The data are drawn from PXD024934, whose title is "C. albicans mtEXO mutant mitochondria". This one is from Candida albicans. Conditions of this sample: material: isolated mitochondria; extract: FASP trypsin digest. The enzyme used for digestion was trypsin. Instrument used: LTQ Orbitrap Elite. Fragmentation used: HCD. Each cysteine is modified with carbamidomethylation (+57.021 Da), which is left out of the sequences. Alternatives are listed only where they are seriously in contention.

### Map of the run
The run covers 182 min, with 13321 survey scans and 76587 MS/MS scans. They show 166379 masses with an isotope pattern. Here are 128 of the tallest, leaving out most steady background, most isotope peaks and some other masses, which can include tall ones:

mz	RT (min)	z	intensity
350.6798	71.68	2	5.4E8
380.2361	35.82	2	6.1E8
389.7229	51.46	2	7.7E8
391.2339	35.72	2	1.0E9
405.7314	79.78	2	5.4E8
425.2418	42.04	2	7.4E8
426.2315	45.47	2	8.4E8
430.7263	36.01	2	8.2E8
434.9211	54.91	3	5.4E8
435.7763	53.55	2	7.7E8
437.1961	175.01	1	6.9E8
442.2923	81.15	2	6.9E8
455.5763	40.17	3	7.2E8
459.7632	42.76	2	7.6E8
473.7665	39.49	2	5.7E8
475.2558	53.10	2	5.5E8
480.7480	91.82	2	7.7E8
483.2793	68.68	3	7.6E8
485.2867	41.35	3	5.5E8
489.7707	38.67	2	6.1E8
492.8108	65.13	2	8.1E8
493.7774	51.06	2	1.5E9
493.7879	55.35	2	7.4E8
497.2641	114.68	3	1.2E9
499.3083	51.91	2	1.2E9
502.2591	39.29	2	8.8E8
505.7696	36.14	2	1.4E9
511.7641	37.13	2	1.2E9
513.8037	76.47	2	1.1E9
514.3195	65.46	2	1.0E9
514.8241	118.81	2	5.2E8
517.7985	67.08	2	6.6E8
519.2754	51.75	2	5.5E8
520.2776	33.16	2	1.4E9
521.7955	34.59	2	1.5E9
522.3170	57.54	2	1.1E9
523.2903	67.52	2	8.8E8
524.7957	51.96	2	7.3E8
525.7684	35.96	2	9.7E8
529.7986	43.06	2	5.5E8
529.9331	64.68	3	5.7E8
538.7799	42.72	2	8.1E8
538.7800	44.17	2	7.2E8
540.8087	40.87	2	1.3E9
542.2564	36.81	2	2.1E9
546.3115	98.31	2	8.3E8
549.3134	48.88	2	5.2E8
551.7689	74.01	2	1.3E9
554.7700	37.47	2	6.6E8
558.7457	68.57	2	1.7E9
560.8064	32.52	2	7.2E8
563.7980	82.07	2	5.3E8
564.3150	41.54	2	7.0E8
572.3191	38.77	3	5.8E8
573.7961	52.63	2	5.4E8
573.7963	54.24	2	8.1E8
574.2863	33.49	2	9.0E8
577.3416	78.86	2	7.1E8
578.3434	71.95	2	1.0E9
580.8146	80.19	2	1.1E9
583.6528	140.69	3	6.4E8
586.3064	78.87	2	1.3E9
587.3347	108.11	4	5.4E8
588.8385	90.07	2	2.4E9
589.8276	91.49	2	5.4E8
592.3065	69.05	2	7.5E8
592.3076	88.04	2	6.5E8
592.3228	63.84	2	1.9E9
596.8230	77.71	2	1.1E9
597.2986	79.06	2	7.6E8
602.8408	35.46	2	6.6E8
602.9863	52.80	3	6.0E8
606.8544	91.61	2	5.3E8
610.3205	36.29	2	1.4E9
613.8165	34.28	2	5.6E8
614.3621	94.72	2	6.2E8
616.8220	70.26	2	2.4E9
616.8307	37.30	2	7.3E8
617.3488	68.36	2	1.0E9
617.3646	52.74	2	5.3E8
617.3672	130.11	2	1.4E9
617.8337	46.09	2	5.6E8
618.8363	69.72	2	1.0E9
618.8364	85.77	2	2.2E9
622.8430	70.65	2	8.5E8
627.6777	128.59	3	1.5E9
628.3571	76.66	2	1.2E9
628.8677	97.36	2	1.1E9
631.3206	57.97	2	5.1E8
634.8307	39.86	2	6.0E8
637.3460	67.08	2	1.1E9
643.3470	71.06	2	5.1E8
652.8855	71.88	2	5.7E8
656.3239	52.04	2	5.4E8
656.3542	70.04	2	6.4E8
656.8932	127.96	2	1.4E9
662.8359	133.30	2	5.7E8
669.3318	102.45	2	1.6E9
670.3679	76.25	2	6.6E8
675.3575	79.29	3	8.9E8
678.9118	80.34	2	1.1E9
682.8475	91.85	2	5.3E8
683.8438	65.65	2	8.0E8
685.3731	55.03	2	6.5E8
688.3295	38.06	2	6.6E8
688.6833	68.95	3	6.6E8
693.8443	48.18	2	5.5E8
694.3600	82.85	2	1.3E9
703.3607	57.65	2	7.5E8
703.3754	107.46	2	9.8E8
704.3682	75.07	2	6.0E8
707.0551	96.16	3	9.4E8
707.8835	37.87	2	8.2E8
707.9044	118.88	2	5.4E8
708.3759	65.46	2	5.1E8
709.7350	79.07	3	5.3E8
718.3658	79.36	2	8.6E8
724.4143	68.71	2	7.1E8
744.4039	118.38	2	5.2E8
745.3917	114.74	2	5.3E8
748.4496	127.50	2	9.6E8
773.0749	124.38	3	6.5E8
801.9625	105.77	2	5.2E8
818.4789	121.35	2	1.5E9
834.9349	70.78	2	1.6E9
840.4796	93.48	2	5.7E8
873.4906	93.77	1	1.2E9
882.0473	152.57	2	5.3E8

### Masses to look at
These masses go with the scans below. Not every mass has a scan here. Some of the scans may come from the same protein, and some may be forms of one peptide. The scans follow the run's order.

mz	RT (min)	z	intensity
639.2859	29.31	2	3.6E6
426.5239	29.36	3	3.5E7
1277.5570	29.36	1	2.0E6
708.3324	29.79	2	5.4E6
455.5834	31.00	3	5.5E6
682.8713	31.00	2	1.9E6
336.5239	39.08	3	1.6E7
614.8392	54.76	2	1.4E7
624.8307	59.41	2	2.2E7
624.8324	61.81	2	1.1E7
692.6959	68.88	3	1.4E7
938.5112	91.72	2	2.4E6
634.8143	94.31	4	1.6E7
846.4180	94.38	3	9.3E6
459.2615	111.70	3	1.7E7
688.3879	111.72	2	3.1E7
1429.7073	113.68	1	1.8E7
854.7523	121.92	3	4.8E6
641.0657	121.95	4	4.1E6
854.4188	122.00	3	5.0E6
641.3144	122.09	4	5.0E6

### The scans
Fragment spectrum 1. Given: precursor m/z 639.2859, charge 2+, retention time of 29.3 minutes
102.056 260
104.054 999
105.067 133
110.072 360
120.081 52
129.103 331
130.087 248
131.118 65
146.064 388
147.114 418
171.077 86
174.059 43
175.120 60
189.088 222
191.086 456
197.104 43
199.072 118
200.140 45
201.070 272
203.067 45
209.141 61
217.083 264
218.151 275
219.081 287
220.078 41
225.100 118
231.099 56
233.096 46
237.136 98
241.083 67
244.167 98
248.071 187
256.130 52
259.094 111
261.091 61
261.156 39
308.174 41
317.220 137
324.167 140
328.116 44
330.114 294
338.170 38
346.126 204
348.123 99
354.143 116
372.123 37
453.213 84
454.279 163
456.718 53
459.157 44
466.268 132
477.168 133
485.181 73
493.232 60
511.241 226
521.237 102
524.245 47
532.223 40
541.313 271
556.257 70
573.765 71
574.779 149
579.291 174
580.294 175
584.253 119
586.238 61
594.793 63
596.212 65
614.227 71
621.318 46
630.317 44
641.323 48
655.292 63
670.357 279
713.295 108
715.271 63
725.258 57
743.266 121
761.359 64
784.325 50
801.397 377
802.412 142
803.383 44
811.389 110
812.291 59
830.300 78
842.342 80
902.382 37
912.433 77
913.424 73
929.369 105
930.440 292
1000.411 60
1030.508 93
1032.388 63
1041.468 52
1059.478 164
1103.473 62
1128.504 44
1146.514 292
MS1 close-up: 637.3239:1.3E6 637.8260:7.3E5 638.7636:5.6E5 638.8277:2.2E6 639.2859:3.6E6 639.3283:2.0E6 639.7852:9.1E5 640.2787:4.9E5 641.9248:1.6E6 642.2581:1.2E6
Assigned peaks:
102.056 → imm(E)
104.054 → imm(M)
110.072 → imm(H)
129.103 → y1-H2O
130.087 → y1-NH3
147.114 → y1
189.088 → SE-CO internal
191.086 → a2
197.104 → SH-CO internal
199.072 → SE-H2O internal
200.140 → y2-H2O
201.070 → b2-H2O
209.141 → HV-CO internal
217.083 → SE internal
218.151 → y2
219.081 → b2
225.100 → SH internal
231.099 → EE-CO internal
233.096 → EM-CO internal
237.136 → HV internal
241.083 → EE-H2O internal
259.094 → EE internal
261.091 → EM internal
308.174 → HVA internal
317.220 → y3
324.167 → SHV internal
328.116 → SEE-H2O internal
330.114 → b3-H2O
346.126 → SEE internal
348.123 → b3
354.143 → ESH internal
453.213 → ESHV internal
454.279 → y4
456.718 → y8-H2O^2
459.157 → b4-H2O
477.168 → b4
485.181 → MESH internal
521.237 → y9-H2O^2
541.313 → y5
573.765 → y10^2
670.357 → y6
801.397 → y7
912.433 → y8-H2O
930.440 → y8
1041.468 → y9-H2O
1059.478 → y9
1128.504 → y10-H2O
1146.514 → y10
Assignment: MSEEMESHVAK - high
Protein: Small ribosomal subunit protein mS23 (RSM25, Q5AQ57)

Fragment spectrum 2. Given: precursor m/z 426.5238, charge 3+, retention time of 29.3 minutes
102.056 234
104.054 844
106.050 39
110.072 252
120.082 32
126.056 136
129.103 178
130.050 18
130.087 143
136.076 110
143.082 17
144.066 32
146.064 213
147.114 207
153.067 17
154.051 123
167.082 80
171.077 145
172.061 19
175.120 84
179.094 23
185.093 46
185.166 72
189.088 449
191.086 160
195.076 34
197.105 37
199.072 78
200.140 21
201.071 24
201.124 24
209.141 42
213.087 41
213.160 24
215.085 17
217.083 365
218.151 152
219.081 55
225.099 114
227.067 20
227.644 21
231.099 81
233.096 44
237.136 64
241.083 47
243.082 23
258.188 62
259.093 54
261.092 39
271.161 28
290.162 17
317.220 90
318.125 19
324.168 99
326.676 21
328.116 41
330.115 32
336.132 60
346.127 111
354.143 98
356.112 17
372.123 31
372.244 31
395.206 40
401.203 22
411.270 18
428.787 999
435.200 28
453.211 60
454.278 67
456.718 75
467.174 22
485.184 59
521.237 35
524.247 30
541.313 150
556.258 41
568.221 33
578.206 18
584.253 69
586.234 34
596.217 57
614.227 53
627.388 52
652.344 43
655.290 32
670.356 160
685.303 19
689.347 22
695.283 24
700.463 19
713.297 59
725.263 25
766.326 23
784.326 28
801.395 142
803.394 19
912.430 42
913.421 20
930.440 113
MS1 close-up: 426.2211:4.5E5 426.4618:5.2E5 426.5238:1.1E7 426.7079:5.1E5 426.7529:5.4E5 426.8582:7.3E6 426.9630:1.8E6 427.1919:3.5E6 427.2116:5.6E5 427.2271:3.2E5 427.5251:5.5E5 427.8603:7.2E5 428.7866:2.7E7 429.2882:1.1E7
The same neutral mass as scan 1, in a different charge state and at about the same time. The peaks in common include scan 1's y1, y2, y3, y4, y5, y6, y7 and y8.
Assigned peaks:
102.056 → imm(E)
104.054 → imm(M)
110.072 → imm(H)
129.103 → y1-H2O
130.087 → y1-NH3
147.114 → y1
191.086 → a2
200.140 → y2-H2O
201.071 → b2-H2O
201.124 → y2-NH3
218.151 → y2
219.081 → b2
227.644 → y4^2
271.161 → y5^2
317.220 → y3
324.168 → SHV internal
326.676 → y6-H2O^2
328.116 → SEE-H2O internal
330.115 → b3-H2O
336.132 → ESH-H2O internal
346.127 → SEE internal
354.143 → ESH internal
395.206 → SHVA internal
401.203 → y7^2
453.211 → ESHV internal
454.278 → y4
456.718 → y8-H2O^2
485.184 → MESH internal
521.237 → y9-H2O^2
541.313 → y5
652.344 → y6-H2O
670.356 → y6
801.395 → y7
912.430 → y8-H2O
913.421 → y8-NH3
930.440 → y8
Assignment: MSEEMESHVAK - very high
Protein: Small ribosomal subunit protein mS23 (RSM25, Q5AQ57)

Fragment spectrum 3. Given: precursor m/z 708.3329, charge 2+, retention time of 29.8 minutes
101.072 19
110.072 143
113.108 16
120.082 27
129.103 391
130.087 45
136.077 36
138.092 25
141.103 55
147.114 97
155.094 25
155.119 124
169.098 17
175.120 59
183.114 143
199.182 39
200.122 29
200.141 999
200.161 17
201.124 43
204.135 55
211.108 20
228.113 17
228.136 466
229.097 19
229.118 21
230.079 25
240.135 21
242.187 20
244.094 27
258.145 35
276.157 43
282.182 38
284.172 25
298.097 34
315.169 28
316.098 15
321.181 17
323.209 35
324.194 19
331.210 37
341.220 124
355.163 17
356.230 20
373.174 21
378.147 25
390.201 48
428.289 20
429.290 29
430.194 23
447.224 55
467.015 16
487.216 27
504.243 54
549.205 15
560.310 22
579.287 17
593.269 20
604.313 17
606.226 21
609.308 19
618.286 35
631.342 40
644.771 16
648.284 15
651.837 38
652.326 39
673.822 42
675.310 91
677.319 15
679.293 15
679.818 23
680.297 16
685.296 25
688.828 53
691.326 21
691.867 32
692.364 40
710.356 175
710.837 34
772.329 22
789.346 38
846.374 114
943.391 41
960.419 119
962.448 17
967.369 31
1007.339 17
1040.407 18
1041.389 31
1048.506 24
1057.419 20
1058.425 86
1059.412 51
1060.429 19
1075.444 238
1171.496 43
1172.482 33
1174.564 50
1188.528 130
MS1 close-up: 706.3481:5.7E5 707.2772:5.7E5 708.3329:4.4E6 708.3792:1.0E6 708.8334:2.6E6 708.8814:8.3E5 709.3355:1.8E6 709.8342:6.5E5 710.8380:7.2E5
Assigned peaks:
129.103 → y1-H2O
130.087 → y1-NH3
147.114 → y1
200.141 → a2
201.124 → ID-CO internal
211.108 → b2-NH3
228.136 → b2
229.118 → ID internal
230.079 → DN internal
244.094 → NE internal
258.145 → y2-H2O
276.157 → y2
323.209 → b3-H2O
324.194 → b3-NH3
341.220 → b3
373.174 → y3-NH3
390.201 → y3
487.216 → y4-NH3
504.243 → y4
609.308 → b6-H2O
618.286 → y5
675.310 → y6
772.329 → y7-NH3
789.346 → y7
846.374 → y8
943.391 → y9-NH3
960.419 → y9
1058.425 → y10-NH3
1075.444 → y10
1171.496 → y11-NH3
1188.528 → y11
Assignment: NLIDNGNGNNNEK - very high
Protein: Small ribosomal subunit protein mS23 (RSM25, Q5AQ57)

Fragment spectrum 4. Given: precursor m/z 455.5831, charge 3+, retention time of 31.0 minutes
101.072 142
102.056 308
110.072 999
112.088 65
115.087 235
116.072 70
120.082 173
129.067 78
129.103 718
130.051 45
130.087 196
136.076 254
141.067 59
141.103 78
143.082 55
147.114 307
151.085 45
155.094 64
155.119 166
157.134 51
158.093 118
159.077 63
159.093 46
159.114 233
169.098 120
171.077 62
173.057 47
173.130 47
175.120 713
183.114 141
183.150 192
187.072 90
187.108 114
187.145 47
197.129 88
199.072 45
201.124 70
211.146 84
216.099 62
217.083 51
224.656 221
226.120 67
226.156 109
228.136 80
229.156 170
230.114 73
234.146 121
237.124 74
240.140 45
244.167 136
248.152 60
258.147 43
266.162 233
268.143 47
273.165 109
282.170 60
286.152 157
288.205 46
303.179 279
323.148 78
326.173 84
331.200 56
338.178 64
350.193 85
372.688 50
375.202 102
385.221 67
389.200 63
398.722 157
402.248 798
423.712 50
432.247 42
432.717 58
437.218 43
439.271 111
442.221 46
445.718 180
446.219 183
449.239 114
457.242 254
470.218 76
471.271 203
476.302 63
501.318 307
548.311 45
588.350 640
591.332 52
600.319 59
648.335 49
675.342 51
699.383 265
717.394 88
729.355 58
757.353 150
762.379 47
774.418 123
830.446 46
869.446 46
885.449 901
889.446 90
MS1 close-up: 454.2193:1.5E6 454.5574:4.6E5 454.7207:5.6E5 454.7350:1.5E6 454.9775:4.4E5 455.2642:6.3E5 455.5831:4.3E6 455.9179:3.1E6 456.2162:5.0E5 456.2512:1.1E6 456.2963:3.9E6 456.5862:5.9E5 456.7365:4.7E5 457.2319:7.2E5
Assigned peaks:
101.072 → imm(Q)
102.056 → imm(E)
110.072 → imm(H)
112.088 → imm(R-NH3)
158.093 → y1-NH3
175.120 → y1
248.152 → b2-H2O
266.162 → b2
286.152 → y2-NH3
303.179 → y2
326.173 → PLD internal
350.193 → y6-H2O^2
385.221 → y3-NH3
389.200 → b7^2
402.248 → y3
423.712 → b8-H2O^2
432.717 → b8^2
476.302 → b4
501.318 → y4
588.350 → y5
591.332 → b5
699.383 → y6-H2O
717.394 → y6
774.418 → y7
889.446 → y8
Assignment: HKPLDGESVVQR - very high
Protein: Small ribosomal subunit protein mS23 (RSM25, Q5AQ57)

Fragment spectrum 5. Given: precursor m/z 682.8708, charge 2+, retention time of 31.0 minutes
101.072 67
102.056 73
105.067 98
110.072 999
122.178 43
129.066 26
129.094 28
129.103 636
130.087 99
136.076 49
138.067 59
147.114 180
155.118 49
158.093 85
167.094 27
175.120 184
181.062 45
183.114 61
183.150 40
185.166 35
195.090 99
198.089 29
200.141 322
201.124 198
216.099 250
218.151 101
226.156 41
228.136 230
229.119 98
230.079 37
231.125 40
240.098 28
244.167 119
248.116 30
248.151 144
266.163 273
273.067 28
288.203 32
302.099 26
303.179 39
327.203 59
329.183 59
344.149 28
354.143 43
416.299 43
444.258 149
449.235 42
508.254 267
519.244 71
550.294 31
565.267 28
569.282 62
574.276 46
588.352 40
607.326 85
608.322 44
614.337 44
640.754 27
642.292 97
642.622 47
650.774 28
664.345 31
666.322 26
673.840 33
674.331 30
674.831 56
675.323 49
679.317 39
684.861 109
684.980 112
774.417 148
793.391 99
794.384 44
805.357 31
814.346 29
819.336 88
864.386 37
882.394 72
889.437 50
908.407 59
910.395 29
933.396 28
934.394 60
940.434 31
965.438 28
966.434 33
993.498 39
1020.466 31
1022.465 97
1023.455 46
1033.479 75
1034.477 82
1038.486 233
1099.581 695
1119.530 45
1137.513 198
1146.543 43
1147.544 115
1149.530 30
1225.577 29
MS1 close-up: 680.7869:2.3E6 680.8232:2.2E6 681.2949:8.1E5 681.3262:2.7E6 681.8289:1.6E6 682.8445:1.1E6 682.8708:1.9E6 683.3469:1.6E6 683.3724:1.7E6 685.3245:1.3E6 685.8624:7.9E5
Same neutral mass as scan 4, in a different charge state and at about the same time. The peaks in common include that scan's b2, y1, y2, y5, y7 and y8.
Assigned peaks:
101.072 → imm(Q)
102.056 → imm(E)
110.072 → imm(H)
158.093 → y1-NH3
175.120 → y1
248.151 → b2-H2O
266.163 → b2
302.099 → DGE internal
303.179 → y2
327.203 → VVQ internal
550.294 → y10^2
588.352 → y5
614.337 → y11^2
774.417 → y7
889.437 → y8
1099.581 → y10
Assignment: HKPLDGESVVQR - very high
Protein: Small ribosomal subunit protein mS23 (RSM25, Q5AQ57)

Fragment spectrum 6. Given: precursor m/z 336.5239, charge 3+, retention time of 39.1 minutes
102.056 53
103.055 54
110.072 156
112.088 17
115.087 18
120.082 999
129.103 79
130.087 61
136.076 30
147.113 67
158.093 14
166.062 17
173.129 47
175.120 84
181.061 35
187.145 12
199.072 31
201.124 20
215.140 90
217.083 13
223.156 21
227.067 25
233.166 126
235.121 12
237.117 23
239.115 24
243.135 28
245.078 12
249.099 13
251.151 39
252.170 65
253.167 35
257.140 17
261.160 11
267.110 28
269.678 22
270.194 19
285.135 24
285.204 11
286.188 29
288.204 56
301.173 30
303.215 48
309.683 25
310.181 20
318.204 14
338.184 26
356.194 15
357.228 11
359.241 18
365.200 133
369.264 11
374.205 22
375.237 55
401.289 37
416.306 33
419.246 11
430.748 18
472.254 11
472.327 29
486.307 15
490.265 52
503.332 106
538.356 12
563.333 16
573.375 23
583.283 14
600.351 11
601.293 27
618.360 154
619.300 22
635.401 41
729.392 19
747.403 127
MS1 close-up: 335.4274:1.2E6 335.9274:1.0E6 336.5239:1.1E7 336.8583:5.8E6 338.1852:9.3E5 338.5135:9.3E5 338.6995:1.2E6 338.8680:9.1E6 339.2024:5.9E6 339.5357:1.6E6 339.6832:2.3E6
Assigned peaks:
102.056 → imm(E)
112.088 → imm(R-NH3)
120.082 → imm(F)
129.103 → y1-H2O
130.087 → y1-NH3
147.113 → y1
173.129 → SL-CO internal
201.124 → SL internal
215.140 → IE-CO internal
217.083 → ED-CO internal
227.067 → ED-H2O internal
233.166 → a2
243.135 → IE internal
245.078 → ED internal
252.170 → y4^2
261.160 → b2
270.194 → LR internal
285.204 → y2-H2O
286.188 → y2-NH3
301.173 → y5-NH3^2
303.215 → y2
309.683 → y5^2
357.228 → SLR internal
365.200 → y6-H2O^2
374.205 → y6^2
430.748 → y7^2
472.254 → DSLR internal
486.307 → y4-NH3
503.332 → y4
600.351 → y5-H2O
618.360 → y5
729.392 → y6-H2O
747.403 → y6
Assignment: FIEDSLRK - very high
Protein: Small ribosomal subunit protein mS23 (RSM25, Q5AQ57)

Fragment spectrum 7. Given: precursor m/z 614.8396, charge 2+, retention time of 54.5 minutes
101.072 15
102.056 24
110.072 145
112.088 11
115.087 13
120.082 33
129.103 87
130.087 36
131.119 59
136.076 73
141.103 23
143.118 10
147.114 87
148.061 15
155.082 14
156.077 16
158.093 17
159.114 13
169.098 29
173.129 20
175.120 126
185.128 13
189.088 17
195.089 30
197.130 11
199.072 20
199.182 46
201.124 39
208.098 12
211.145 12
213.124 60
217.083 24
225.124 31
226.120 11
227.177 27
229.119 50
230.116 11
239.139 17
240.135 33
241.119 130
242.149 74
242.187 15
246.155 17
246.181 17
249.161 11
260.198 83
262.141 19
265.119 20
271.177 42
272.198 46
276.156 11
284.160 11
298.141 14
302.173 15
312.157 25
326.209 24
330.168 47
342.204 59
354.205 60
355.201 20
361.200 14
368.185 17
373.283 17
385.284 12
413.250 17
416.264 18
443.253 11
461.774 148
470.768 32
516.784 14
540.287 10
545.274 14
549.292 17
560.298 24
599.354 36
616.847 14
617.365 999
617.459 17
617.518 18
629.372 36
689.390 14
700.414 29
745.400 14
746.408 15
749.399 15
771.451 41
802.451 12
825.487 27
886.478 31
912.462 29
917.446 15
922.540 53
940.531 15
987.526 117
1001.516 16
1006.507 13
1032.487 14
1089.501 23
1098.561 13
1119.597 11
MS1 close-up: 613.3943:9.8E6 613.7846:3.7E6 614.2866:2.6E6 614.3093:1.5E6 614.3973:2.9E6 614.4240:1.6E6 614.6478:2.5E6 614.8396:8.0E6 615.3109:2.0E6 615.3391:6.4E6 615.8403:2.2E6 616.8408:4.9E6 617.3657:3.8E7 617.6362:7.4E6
Assigned peaks:
101.072 → imm(Q)
112.088 → imm(R-NH3)
158.093 → y1-NH3
175.120 → y1
225.124 → b2-NH3
242.149 → b2
416.264 → y3
549.292 → y10-H2O^2
629.372 → y5
700.414 → y6
771.451 → y7
886.478 → y8
987.526 → y9
1098.561 → y10-NH3
Assignment: IQTDAANVLQR - high
Protein: Small ribosomal subunit protein mS23 (RSM25, Q5AQ57)

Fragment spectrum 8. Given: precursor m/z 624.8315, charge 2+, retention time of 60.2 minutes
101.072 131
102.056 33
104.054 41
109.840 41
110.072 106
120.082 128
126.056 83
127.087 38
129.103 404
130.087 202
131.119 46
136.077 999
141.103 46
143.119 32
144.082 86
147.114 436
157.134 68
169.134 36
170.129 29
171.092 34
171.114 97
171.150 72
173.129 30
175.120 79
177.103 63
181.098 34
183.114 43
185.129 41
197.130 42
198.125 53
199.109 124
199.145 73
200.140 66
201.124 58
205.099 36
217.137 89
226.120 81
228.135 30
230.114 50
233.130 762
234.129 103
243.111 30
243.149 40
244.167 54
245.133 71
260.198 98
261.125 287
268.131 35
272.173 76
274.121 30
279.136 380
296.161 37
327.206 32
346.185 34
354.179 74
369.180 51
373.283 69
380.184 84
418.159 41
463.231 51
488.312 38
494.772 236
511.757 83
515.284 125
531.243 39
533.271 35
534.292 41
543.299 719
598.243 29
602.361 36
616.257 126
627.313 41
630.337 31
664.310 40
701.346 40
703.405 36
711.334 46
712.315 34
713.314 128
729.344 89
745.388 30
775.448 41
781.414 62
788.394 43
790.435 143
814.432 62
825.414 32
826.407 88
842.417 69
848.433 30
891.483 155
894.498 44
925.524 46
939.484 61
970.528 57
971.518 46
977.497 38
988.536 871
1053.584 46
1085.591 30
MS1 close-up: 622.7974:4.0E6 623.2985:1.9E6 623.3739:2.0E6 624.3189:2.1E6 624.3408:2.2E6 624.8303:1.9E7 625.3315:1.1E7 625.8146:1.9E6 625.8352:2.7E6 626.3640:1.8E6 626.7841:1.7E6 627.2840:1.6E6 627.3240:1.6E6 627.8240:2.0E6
Assigned peaks:
129.103 → y1-H2O
130.087 → y1-NH3
136.077 → imm(Y)
147.114 → y1
171.114 → PT-CO internal
181.098 → PT-H2O internal
199.109 → PT internal
233.130 → a2
243.111 → b2-H2O
260.198 → y2
261.125 → b2
296.161 → PPT internal
373.283 → y3
418.159 → STND internal
488.312 → y4
494.772 → y9^2
534.292 → y10-H2O^2
543.299 → y10^2
616.257 → PTSTND internal
703.405 → y6
790.435 → y7
891.483 → y8
970.528 → y9-H2O
971.518 → y9-NH3
988.536 → y9
1085.591 → y10
Assignment: YPPTSTNDLIK - very high
Protein: Small ribosomal subunit protein mS23 (RSM25, Q5AQ57)

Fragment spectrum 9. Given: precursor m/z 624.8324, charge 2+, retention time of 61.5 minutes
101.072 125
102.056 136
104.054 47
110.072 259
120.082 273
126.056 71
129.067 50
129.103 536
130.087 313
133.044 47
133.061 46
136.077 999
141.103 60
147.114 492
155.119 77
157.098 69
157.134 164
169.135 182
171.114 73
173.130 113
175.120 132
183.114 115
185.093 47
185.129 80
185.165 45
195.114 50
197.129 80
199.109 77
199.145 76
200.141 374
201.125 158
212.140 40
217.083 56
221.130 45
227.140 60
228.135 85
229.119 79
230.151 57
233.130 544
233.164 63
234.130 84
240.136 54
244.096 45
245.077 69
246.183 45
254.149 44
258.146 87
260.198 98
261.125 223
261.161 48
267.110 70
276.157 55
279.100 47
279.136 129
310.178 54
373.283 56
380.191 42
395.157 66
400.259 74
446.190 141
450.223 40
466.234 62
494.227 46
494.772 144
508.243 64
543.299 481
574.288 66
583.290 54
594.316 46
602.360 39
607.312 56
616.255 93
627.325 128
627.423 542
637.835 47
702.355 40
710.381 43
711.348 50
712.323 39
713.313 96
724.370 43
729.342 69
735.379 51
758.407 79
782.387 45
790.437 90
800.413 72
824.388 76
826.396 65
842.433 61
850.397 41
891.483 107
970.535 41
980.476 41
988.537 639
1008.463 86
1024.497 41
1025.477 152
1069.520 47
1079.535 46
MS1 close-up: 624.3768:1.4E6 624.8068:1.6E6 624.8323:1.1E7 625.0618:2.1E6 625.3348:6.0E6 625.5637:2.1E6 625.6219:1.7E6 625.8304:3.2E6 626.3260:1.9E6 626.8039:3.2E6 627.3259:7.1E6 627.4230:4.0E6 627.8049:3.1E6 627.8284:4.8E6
The same precursor as scan 8. The peaks in common include scan 8's y1, y2, y3, y7, y8, y9, y9^2 and y10^2.
Assigned peaks:
129.103 → y1-H2O
130.087 → y1-NH3
136.077 → imm(Y)
147.114 → y1
233.130 → a2
260.198 → y2
261.125 → b2
373.283 → y3
494.772 → y9^2
543.299 → y10^2
602.360 → y5
790.437 → y7
891.483 → y8
970.535 → y9-H2O
988.537 → y9
Assignment: YPPTSTNDLIK - very high
Protein: Small ribosomal subunit protein mS23 (RSM25, Q5AQ57)

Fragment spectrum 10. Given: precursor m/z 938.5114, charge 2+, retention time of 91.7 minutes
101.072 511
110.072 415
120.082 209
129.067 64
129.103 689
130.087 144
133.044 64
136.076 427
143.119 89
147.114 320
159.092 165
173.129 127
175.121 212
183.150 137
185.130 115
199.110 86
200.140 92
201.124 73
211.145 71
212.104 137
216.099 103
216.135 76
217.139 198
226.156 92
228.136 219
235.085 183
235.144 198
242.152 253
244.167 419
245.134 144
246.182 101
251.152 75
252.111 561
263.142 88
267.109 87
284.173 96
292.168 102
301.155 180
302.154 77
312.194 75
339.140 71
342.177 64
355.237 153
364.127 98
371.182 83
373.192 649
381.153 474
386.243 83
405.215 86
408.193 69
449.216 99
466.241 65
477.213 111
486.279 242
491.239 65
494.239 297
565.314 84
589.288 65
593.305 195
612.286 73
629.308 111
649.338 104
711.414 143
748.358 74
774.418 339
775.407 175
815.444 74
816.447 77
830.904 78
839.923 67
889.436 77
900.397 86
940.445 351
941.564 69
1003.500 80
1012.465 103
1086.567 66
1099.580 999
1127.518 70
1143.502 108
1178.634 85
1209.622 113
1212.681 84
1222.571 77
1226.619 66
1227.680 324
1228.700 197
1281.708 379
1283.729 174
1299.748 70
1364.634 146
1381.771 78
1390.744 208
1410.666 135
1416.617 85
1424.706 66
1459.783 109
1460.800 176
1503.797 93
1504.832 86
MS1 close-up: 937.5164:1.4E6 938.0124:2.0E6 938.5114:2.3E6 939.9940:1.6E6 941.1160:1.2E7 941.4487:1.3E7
Assigned peaks:
101.072 → imm(Q)
136.076 → imm(Y)
175.121 → y1
217.139 → a2
245.134 → b2
355.237 → LQL internal
373.192 → b3
405.215 → QLY internal
486.279 → b4
649.338 → b5
774.418 → y7
816.447 → y14^2
889.436 → y8
1099.580 → y10
1227.680 → y11
1390.744 → y12
Assignment: MLQLYKPLDGESVVQR - very high
Protein: a variant or close relative of Small ribosomal subunit protein mS23 (RSM25, Q5AQ57)

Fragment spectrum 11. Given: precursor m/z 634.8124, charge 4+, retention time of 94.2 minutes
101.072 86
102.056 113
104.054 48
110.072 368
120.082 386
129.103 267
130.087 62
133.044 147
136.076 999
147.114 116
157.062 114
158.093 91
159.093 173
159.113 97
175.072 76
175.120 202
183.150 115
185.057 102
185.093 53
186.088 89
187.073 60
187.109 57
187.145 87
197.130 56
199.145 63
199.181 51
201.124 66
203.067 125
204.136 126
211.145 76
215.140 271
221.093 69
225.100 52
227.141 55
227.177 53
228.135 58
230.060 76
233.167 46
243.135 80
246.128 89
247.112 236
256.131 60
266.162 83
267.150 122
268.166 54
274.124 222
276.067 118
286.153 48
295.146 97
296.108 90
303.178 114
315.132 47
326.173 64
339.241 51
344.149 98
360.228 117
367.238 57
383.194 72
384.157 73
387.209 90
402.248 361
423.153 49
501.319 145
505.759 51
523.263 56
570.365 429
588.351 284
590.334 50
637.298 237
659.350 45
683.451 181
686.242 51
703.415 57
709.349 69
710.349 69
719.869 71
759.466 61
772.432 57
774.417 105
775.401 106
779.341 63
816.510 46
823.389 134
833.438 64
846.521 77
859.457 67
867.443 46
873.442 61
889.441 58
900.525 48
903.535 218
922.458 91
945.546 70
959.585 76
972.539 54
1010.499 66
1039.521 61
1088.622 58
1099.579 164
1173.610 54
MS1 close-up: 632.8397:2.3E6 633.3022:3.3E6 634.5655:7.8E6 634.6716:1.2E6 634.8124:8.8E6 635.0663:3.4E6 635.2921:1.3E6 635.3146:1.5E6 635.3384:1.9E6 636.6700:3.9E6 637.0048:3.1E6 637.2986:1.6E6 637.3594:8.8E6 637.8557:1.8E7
Assigned peaks:
101.072 → imm(Q)
102.056 → imm(E)
104.054 → imm(M)
110.072 → imm(H)
133.044 → a1
158.093 → y1-NH3
159.093 → imm(W)
175.120 → y1
276.067 → b2
286.153 → y2-NH3
303.178 → y2
326.173 → PLD internal
339.241 → KPL internal
383.194 → PLDG internal
402.248 → y3
501.319 → y4
588.351 → y5
686.242 → b5
774.417 → y7
889.441 → y8
1099.579 → y10
Assignment: CDWSHMLQLHKPLDGESVVQR picked at isotope +1 - moderate / CDWSHMLQ[+0.9840]LHKPLDGESVVQR - very low
Protein: Small ribosomal subunit protein mS23 (RSM25, Q5AQ57)

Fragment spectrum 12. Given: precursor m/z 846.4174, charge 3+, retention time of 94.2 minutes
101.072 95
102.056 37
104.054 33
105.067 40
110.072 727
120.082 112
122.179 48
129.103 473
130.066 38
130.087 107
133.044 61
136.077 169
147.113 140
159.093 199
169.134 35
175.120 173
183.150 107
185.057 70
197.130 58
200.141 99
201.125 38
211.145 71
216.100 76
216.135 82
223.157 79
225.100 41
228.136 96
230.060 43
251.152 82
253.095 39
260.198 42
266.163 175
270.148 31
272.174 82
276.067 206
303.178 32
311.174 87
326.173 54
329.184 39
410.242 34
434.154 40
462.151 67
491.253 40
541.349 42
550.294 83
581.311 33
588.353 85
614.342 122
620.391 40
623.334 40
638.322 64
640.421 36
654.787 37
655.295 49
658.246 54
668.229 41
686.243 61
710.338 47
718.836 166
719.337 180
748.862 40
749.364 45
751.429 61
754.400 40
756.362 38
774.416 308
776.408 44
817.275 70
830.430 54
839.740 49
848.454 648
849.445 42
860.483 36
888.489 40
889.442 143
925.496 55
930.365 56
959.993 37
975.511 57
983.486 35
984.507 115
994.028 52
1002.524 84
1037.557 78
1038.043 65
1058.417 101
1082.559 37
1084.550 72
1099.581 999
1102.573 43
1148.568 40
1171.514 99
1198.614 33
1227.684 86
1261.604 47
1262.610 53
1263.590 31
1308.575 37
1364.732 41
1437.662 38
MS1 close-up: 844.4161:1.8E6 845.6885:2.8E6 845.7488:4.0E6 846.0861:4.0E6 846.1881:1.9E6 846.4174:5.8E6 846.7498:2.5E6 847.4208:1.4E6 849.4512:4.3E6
Assigned peaks:
101.072 → imm(Q)
102.056 → imm(E)
104.054 → imm(M)
110.072 → imm(H)
133.044 → a1
159.093 → imm(W)
175.120 → y1
183.150 → PL-CO internal
200.141 → VQ-CO internal
211.145 → PL internal
223.157 → LH-CO internal
225.100 → SH internal
228.136 → VQ internal
251.152 → LH internal
266.163 → HK internal
276.067 → b2
303.178 → y2
326.173 → PLD internal
434.154 → a3
462.151 → b3
550.294 → y10^2
588.353 → y5
614.342 → y11^2
654.787 → b10^2
655.295 → b10^2 13C
658.246 → a5
668.229 → b5-H2O
686.243 → b5
718.836 → b11^2
719.337 → b11^2 13C
774.416 → y7
817.275 → b6
839.740 → parent-H2O^3
889.442 → y8
925.496 → y16^2
930.365 → b7
984.507 → y9-H2O
994.028 → y17^2
1002.524 → y9
1037.557 → y18^2
1058.417 → b8
1082.559 → y10-NH3
1099.581 → y10
1171.514 → b9
1227.684 → y11
1308.575 → b10
1364.732 → y12
Assignment: CDWSHMLQLHKPLDGESVVQR picked at isotope +2 - very high
Protein: Small ribosomal subunit protein mS23 (RSM25, Q5AQ57)

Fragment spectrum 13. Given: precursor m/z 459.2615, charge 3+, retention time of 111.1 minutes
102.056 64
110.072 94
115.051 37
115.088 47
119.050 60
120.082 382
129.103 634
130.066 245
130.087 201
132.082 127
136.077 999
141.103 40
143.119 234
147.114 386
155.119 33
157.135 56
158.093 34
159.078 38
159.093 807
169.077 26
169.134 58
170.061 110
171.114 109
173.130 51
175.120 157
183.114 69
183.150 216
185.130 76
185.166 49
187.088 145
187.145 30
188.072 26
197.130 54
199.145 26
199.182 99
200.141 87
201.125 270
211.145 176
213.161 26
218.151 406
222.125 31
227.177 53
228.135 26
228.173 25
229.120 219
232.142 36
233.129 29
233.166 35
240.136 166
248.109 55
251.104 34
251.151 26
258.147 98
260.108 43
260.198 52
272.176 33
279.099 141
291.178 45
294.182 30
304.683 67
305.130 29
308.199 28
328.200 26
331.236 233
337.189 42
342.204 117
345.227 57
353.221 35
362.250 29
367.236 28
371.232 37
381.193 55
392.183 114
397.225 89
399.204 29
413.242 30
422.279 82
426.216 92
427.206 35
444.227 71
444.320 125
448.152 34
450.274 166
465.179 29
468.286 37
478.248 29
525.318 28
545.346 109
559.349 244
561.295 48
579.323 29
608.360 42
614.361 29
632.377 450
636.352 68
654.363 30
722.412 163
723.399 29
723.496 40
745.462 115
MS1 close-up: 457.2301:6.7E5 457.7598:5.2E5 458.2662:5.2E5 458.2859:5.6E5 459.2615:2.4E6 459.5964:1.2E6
Assigned peaks:
102.056 → a1
129.103 → y1-H2O
130.087 → y1-NH3
136.077 → imm(Y)
147.114 → y1
157.135 → IA-CO internal
159.093 → imm(W)
183.150 → PL-CO internal
185.130 → IA internal
199.182 → II-CO internal
200.141 → y2-H2O
201.125 → y2-NH3
211.145 → PL internal
218.151 → y2
227.177 → II internal
229.120 → DI internal
240.136 → b2-H2O
251.104 → YD-CO internal
258.147 → b2
279.099 → YD internal
331.236 → y3
337.189 → b3-H2O
342.204 → DII internal
392.183 → YDI internal
397.225 → PLW internal
413.242 → DIIA internal
444.320 → y4
450.274 → b4-H2O
465.179 → WYD internal
468.286 → b4
525.318 → KPLW internal
559.349 → y5
636.352 → b5-H2O
654.363 → b5
722.412 → y6
Assignment: EKPLWYDIIAK - very high
Protein: Small ribosomal subunit protein mS23 (RSM25, Q5AQ57)

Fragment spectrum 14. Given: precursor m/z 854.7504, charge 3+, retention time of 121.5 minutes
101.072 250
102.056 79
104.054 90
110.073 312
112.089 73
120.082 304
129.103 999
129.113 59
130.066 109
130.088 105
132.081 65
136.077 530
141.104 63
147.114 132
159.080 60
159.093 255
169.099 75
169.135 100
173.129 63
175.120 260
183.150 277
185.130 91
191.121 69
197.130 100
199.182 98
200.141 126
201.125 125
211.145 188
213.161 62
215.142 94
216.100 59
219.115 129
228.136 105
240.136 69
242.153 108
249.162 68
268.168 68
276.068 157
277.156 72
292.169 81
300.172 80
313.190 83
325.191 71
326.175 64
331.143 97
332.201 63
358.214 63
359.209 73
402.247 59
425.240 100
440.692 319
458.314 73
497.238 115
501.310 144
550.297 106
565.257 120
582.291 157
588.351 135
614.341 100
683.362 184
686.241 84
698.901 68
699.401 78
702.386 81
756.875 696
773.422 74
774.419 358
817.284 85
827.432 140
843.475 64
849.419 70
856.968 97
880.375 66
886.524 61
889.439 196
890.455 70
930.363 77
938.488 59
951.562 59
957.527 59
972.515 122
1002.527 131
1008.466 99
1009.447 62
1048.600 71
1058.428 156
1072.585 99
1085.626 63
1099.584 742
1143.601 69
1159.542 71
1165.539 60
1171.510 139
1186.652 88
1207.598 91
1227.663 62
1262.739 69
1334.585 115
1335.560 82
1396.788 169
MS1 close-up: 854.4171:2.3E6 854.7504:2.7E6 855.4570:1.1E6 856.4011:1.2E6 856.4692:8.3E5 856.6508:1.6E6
Assigned peaks:
101.072 → imm(Q)
102.056 → imm(E)
104.054 → imm(M)
110.073 → imm(H)
112.089 → imm(R-NH3)
136.077 → imm(Y)
159.093 → imm(W)
175.120 → y1
276.068 → b2
326.175 → PLD internal
402.247 → y3
501.310 → y4
550.297 → y10^2
588.351 → y5
614.341 → y11^2
686.241 → b5
774.419 → y7
817.284 → b6
889.439 → y8
930.363 → b7
1002.527 → y9
1058.428 → b8
1099.584 → y10
1143.601 → y19^2
1171.510 → b9
1227.663 → y11
1334.585 → b10
Assignment: CDWSHMLQLYKPLDGESVVQR picked at isotope +1 - very high
Protein: a variant or close relative of Small ribosomal subunit protein mS23 (RSM25, Q5AQ57)

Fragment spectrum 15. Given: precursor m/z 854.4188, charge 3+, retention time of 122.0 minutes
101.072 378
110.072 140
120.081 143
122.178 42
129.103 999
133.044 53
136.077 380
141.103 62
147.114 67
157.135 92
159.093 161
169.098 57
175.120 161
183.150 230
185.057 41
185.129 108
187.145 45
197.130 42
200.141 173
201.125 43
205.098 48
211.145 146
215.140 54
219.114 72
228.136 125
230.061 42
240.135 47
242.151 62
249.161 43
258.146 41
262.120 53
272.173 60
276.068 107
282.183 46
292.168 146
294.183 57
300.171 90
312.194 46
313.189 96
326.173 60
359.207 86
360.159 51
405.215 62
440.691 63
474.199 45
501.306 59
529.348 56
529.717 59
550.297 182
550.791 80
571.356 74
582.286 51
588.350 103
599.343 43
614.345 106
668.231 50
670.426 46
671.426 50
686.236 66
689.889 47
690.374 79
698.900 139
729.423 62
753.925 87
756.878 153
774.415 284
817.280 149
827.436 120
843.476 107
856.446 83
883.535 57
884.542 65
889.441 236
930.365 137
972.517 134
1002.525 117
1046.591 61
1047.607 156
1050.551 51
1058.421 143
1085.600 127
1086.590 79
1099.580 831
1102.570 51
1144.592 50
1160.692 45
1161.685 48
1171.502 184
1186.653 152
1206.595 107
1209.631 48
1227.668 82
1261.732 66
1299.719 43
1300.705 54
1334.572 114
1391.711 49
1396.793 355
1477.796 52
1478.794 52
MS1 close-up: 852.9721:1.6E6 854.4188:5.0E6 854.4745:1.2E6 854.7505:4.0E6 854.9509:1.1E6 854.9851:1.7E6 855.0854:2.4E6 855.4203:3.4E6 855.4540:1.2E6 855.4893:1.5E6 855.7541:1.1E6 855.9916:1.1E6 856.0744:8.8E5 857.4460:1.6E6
Compared with scan 10, this peptide measures about 685.23 Da heavier. The peaks in common include scan 10's y1, y7, y8, y10 and y11. Moved by the same mass: scan 10's b2 to 930.365 (b7 here), b3 to 1058.421 (b8 here), b4 to 1171.502 (b9 here), b5 to 1334.572 (b10 here).
Assigned peaks:
101.072 → imm(Q)
110.072 → imm(H)
133.044 → a1
136.077 → imm(Y)
159.093 → imm(W)
175.120 → y1
276.068 → b2
326.173 → PLD internal
405.215 → QLY internal
529.717 → b8^2
550.297 → y10^2
588.350 → y5
614.345 → y11^2
668.231 → b5-H2O
686.236 → b5
774.415 → y7
817.280 → b6
889.441 → y8
930.365 → b7
1002.525 → y9
1050.551 → y18^2
1058.421 → b8
1099.580 → y10
1171.502 → b9
1227.668 → y11
1334.572 → b10
Assignment: CDWSHMLQLYKPLDGESVVQR - very high
Protein: a variant or close relative of Small ribosomal subunit protein mS23 (RSM25, Q5AQ57)

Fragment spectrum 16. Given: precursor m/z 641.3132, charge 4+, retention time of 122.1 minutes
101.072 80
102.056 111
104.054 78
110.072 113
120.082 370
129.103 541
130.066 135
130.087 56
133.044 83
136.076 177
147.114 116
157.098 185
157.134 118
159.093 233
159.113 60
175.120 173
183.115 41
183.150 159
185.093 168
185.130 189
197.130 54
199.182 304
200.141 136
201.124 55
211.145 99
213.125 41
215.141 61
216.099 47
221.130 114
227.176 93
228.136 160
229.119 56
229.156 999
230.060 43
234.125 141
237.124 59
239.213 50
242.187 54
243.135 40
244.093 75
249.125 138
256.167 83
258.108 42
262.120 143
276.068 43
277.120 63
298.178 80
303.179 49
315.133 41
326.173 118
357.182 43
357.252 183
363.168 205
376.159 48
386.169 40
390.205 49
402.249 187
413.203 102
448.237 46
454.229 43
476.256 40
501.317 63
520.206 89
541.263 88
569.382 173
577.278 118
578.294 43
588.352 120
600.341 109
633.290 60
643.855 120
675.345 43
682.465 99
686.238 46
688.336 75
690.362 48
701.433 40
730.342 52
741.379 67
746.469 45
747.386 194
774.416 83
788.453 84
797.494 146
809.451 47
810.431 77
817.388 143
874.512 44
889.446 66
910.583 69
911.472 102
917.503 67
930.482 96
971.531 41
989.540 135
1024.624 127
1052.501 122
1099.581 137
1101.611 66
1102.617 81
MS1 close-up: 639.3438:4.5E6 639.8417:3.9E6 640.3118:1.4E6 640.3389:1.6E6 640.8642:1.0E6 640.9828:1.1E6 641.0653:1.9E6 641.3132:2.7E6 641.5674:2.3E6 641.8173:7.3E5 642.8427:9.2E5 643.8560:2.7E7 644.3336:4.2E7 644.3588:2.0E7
Assigned peaks:
101.072 → imm(Q)
102.056 → imm(E)
104.054 → imm(M)
110.072 → imm(H)
133.044 → a1
136.076 → imm(Y)
159.093 → imm(W)
175.120 → y1
276.068 → b2
303.179 → y2
402.249 → y3
501.317 → y4
588.352 → y5
686.238 → b5
774.416 → y7
889.446 → y8
1099.581 → y10
Assignment: CDWSHMLQLYKPLDGESVVQR picked at isotope +1 - moderate / CDWSHMLQ[+0.9840]LYKPLDGESVVQR - very low
Protein: a variant or close relative of Small ribosomal subunit protein mS23 (RSM25, Q5AQ57)

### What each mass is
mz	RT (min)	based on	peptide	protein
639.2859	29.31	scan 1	MSEEMESHVAK	RSM25
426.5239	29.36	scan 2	MSEEMESHVAK	RSM25
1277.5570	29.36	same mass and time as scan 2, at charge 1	MSEEMESHVAK	RSM25
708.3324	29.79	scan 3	NLIDNGNGNNNEK	RSM25
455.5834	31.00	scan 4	HKPLDGESVVQR	RSM25
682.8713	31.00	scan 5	HKPLDGESVVQR	RSM25
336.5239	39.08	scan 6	FIEDSLRK	RSM25
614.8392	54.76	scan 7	IQTDAANVLQR	RSM25
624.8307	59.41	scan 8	YPPTSTNDLIK	RSM25
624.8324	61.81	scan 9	YPPTSTNDLIK	RSM25
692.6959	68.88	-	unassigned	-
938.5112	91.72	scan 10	MLQLYKPLDGESVVQR	a variant or close relative of RSM25
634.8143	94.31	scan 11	CDWSHMLQLHKPLDGESVVQR picked at isotope +1 (uncertain)	RSM25
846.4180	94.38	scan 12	CDWSHMLQLHKPLDGESVVQR picked at isotope +2	RSM25
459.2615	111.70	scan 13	EKPLWYDIIAK	RSM25
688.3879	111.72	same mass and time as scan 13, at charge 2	EKPLWYDIIAK	RSM25
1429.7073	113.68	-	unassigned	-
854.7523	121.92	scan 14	CDWSHMLQLYKPLDGESVVQR picked at isotope +1	a variant or close relative of RSM25
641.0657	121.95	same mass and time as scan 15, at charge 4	CDWSHMLQLYKPLDGESVVQR	a variant or close relative of RSM25
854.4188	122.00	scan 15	CDWSHMLQLYKPLDGESVVQR	a variant or close relative of RSM25
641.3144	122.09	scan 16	CDWSHMLQLYKPLDGESVVQR picked at isotope +1 (uncertain)	a variant or close relative of RSM25

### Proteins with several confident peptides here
- Scans 1, 2, 3, 4, 5, 6, 7, 8, 9, 10, 11, 12, 13, 14, 15 and 16: 10 peptides of Small ribosomal subunit protein mS23 (RSM25, Q5AQ57) or of its close relatives.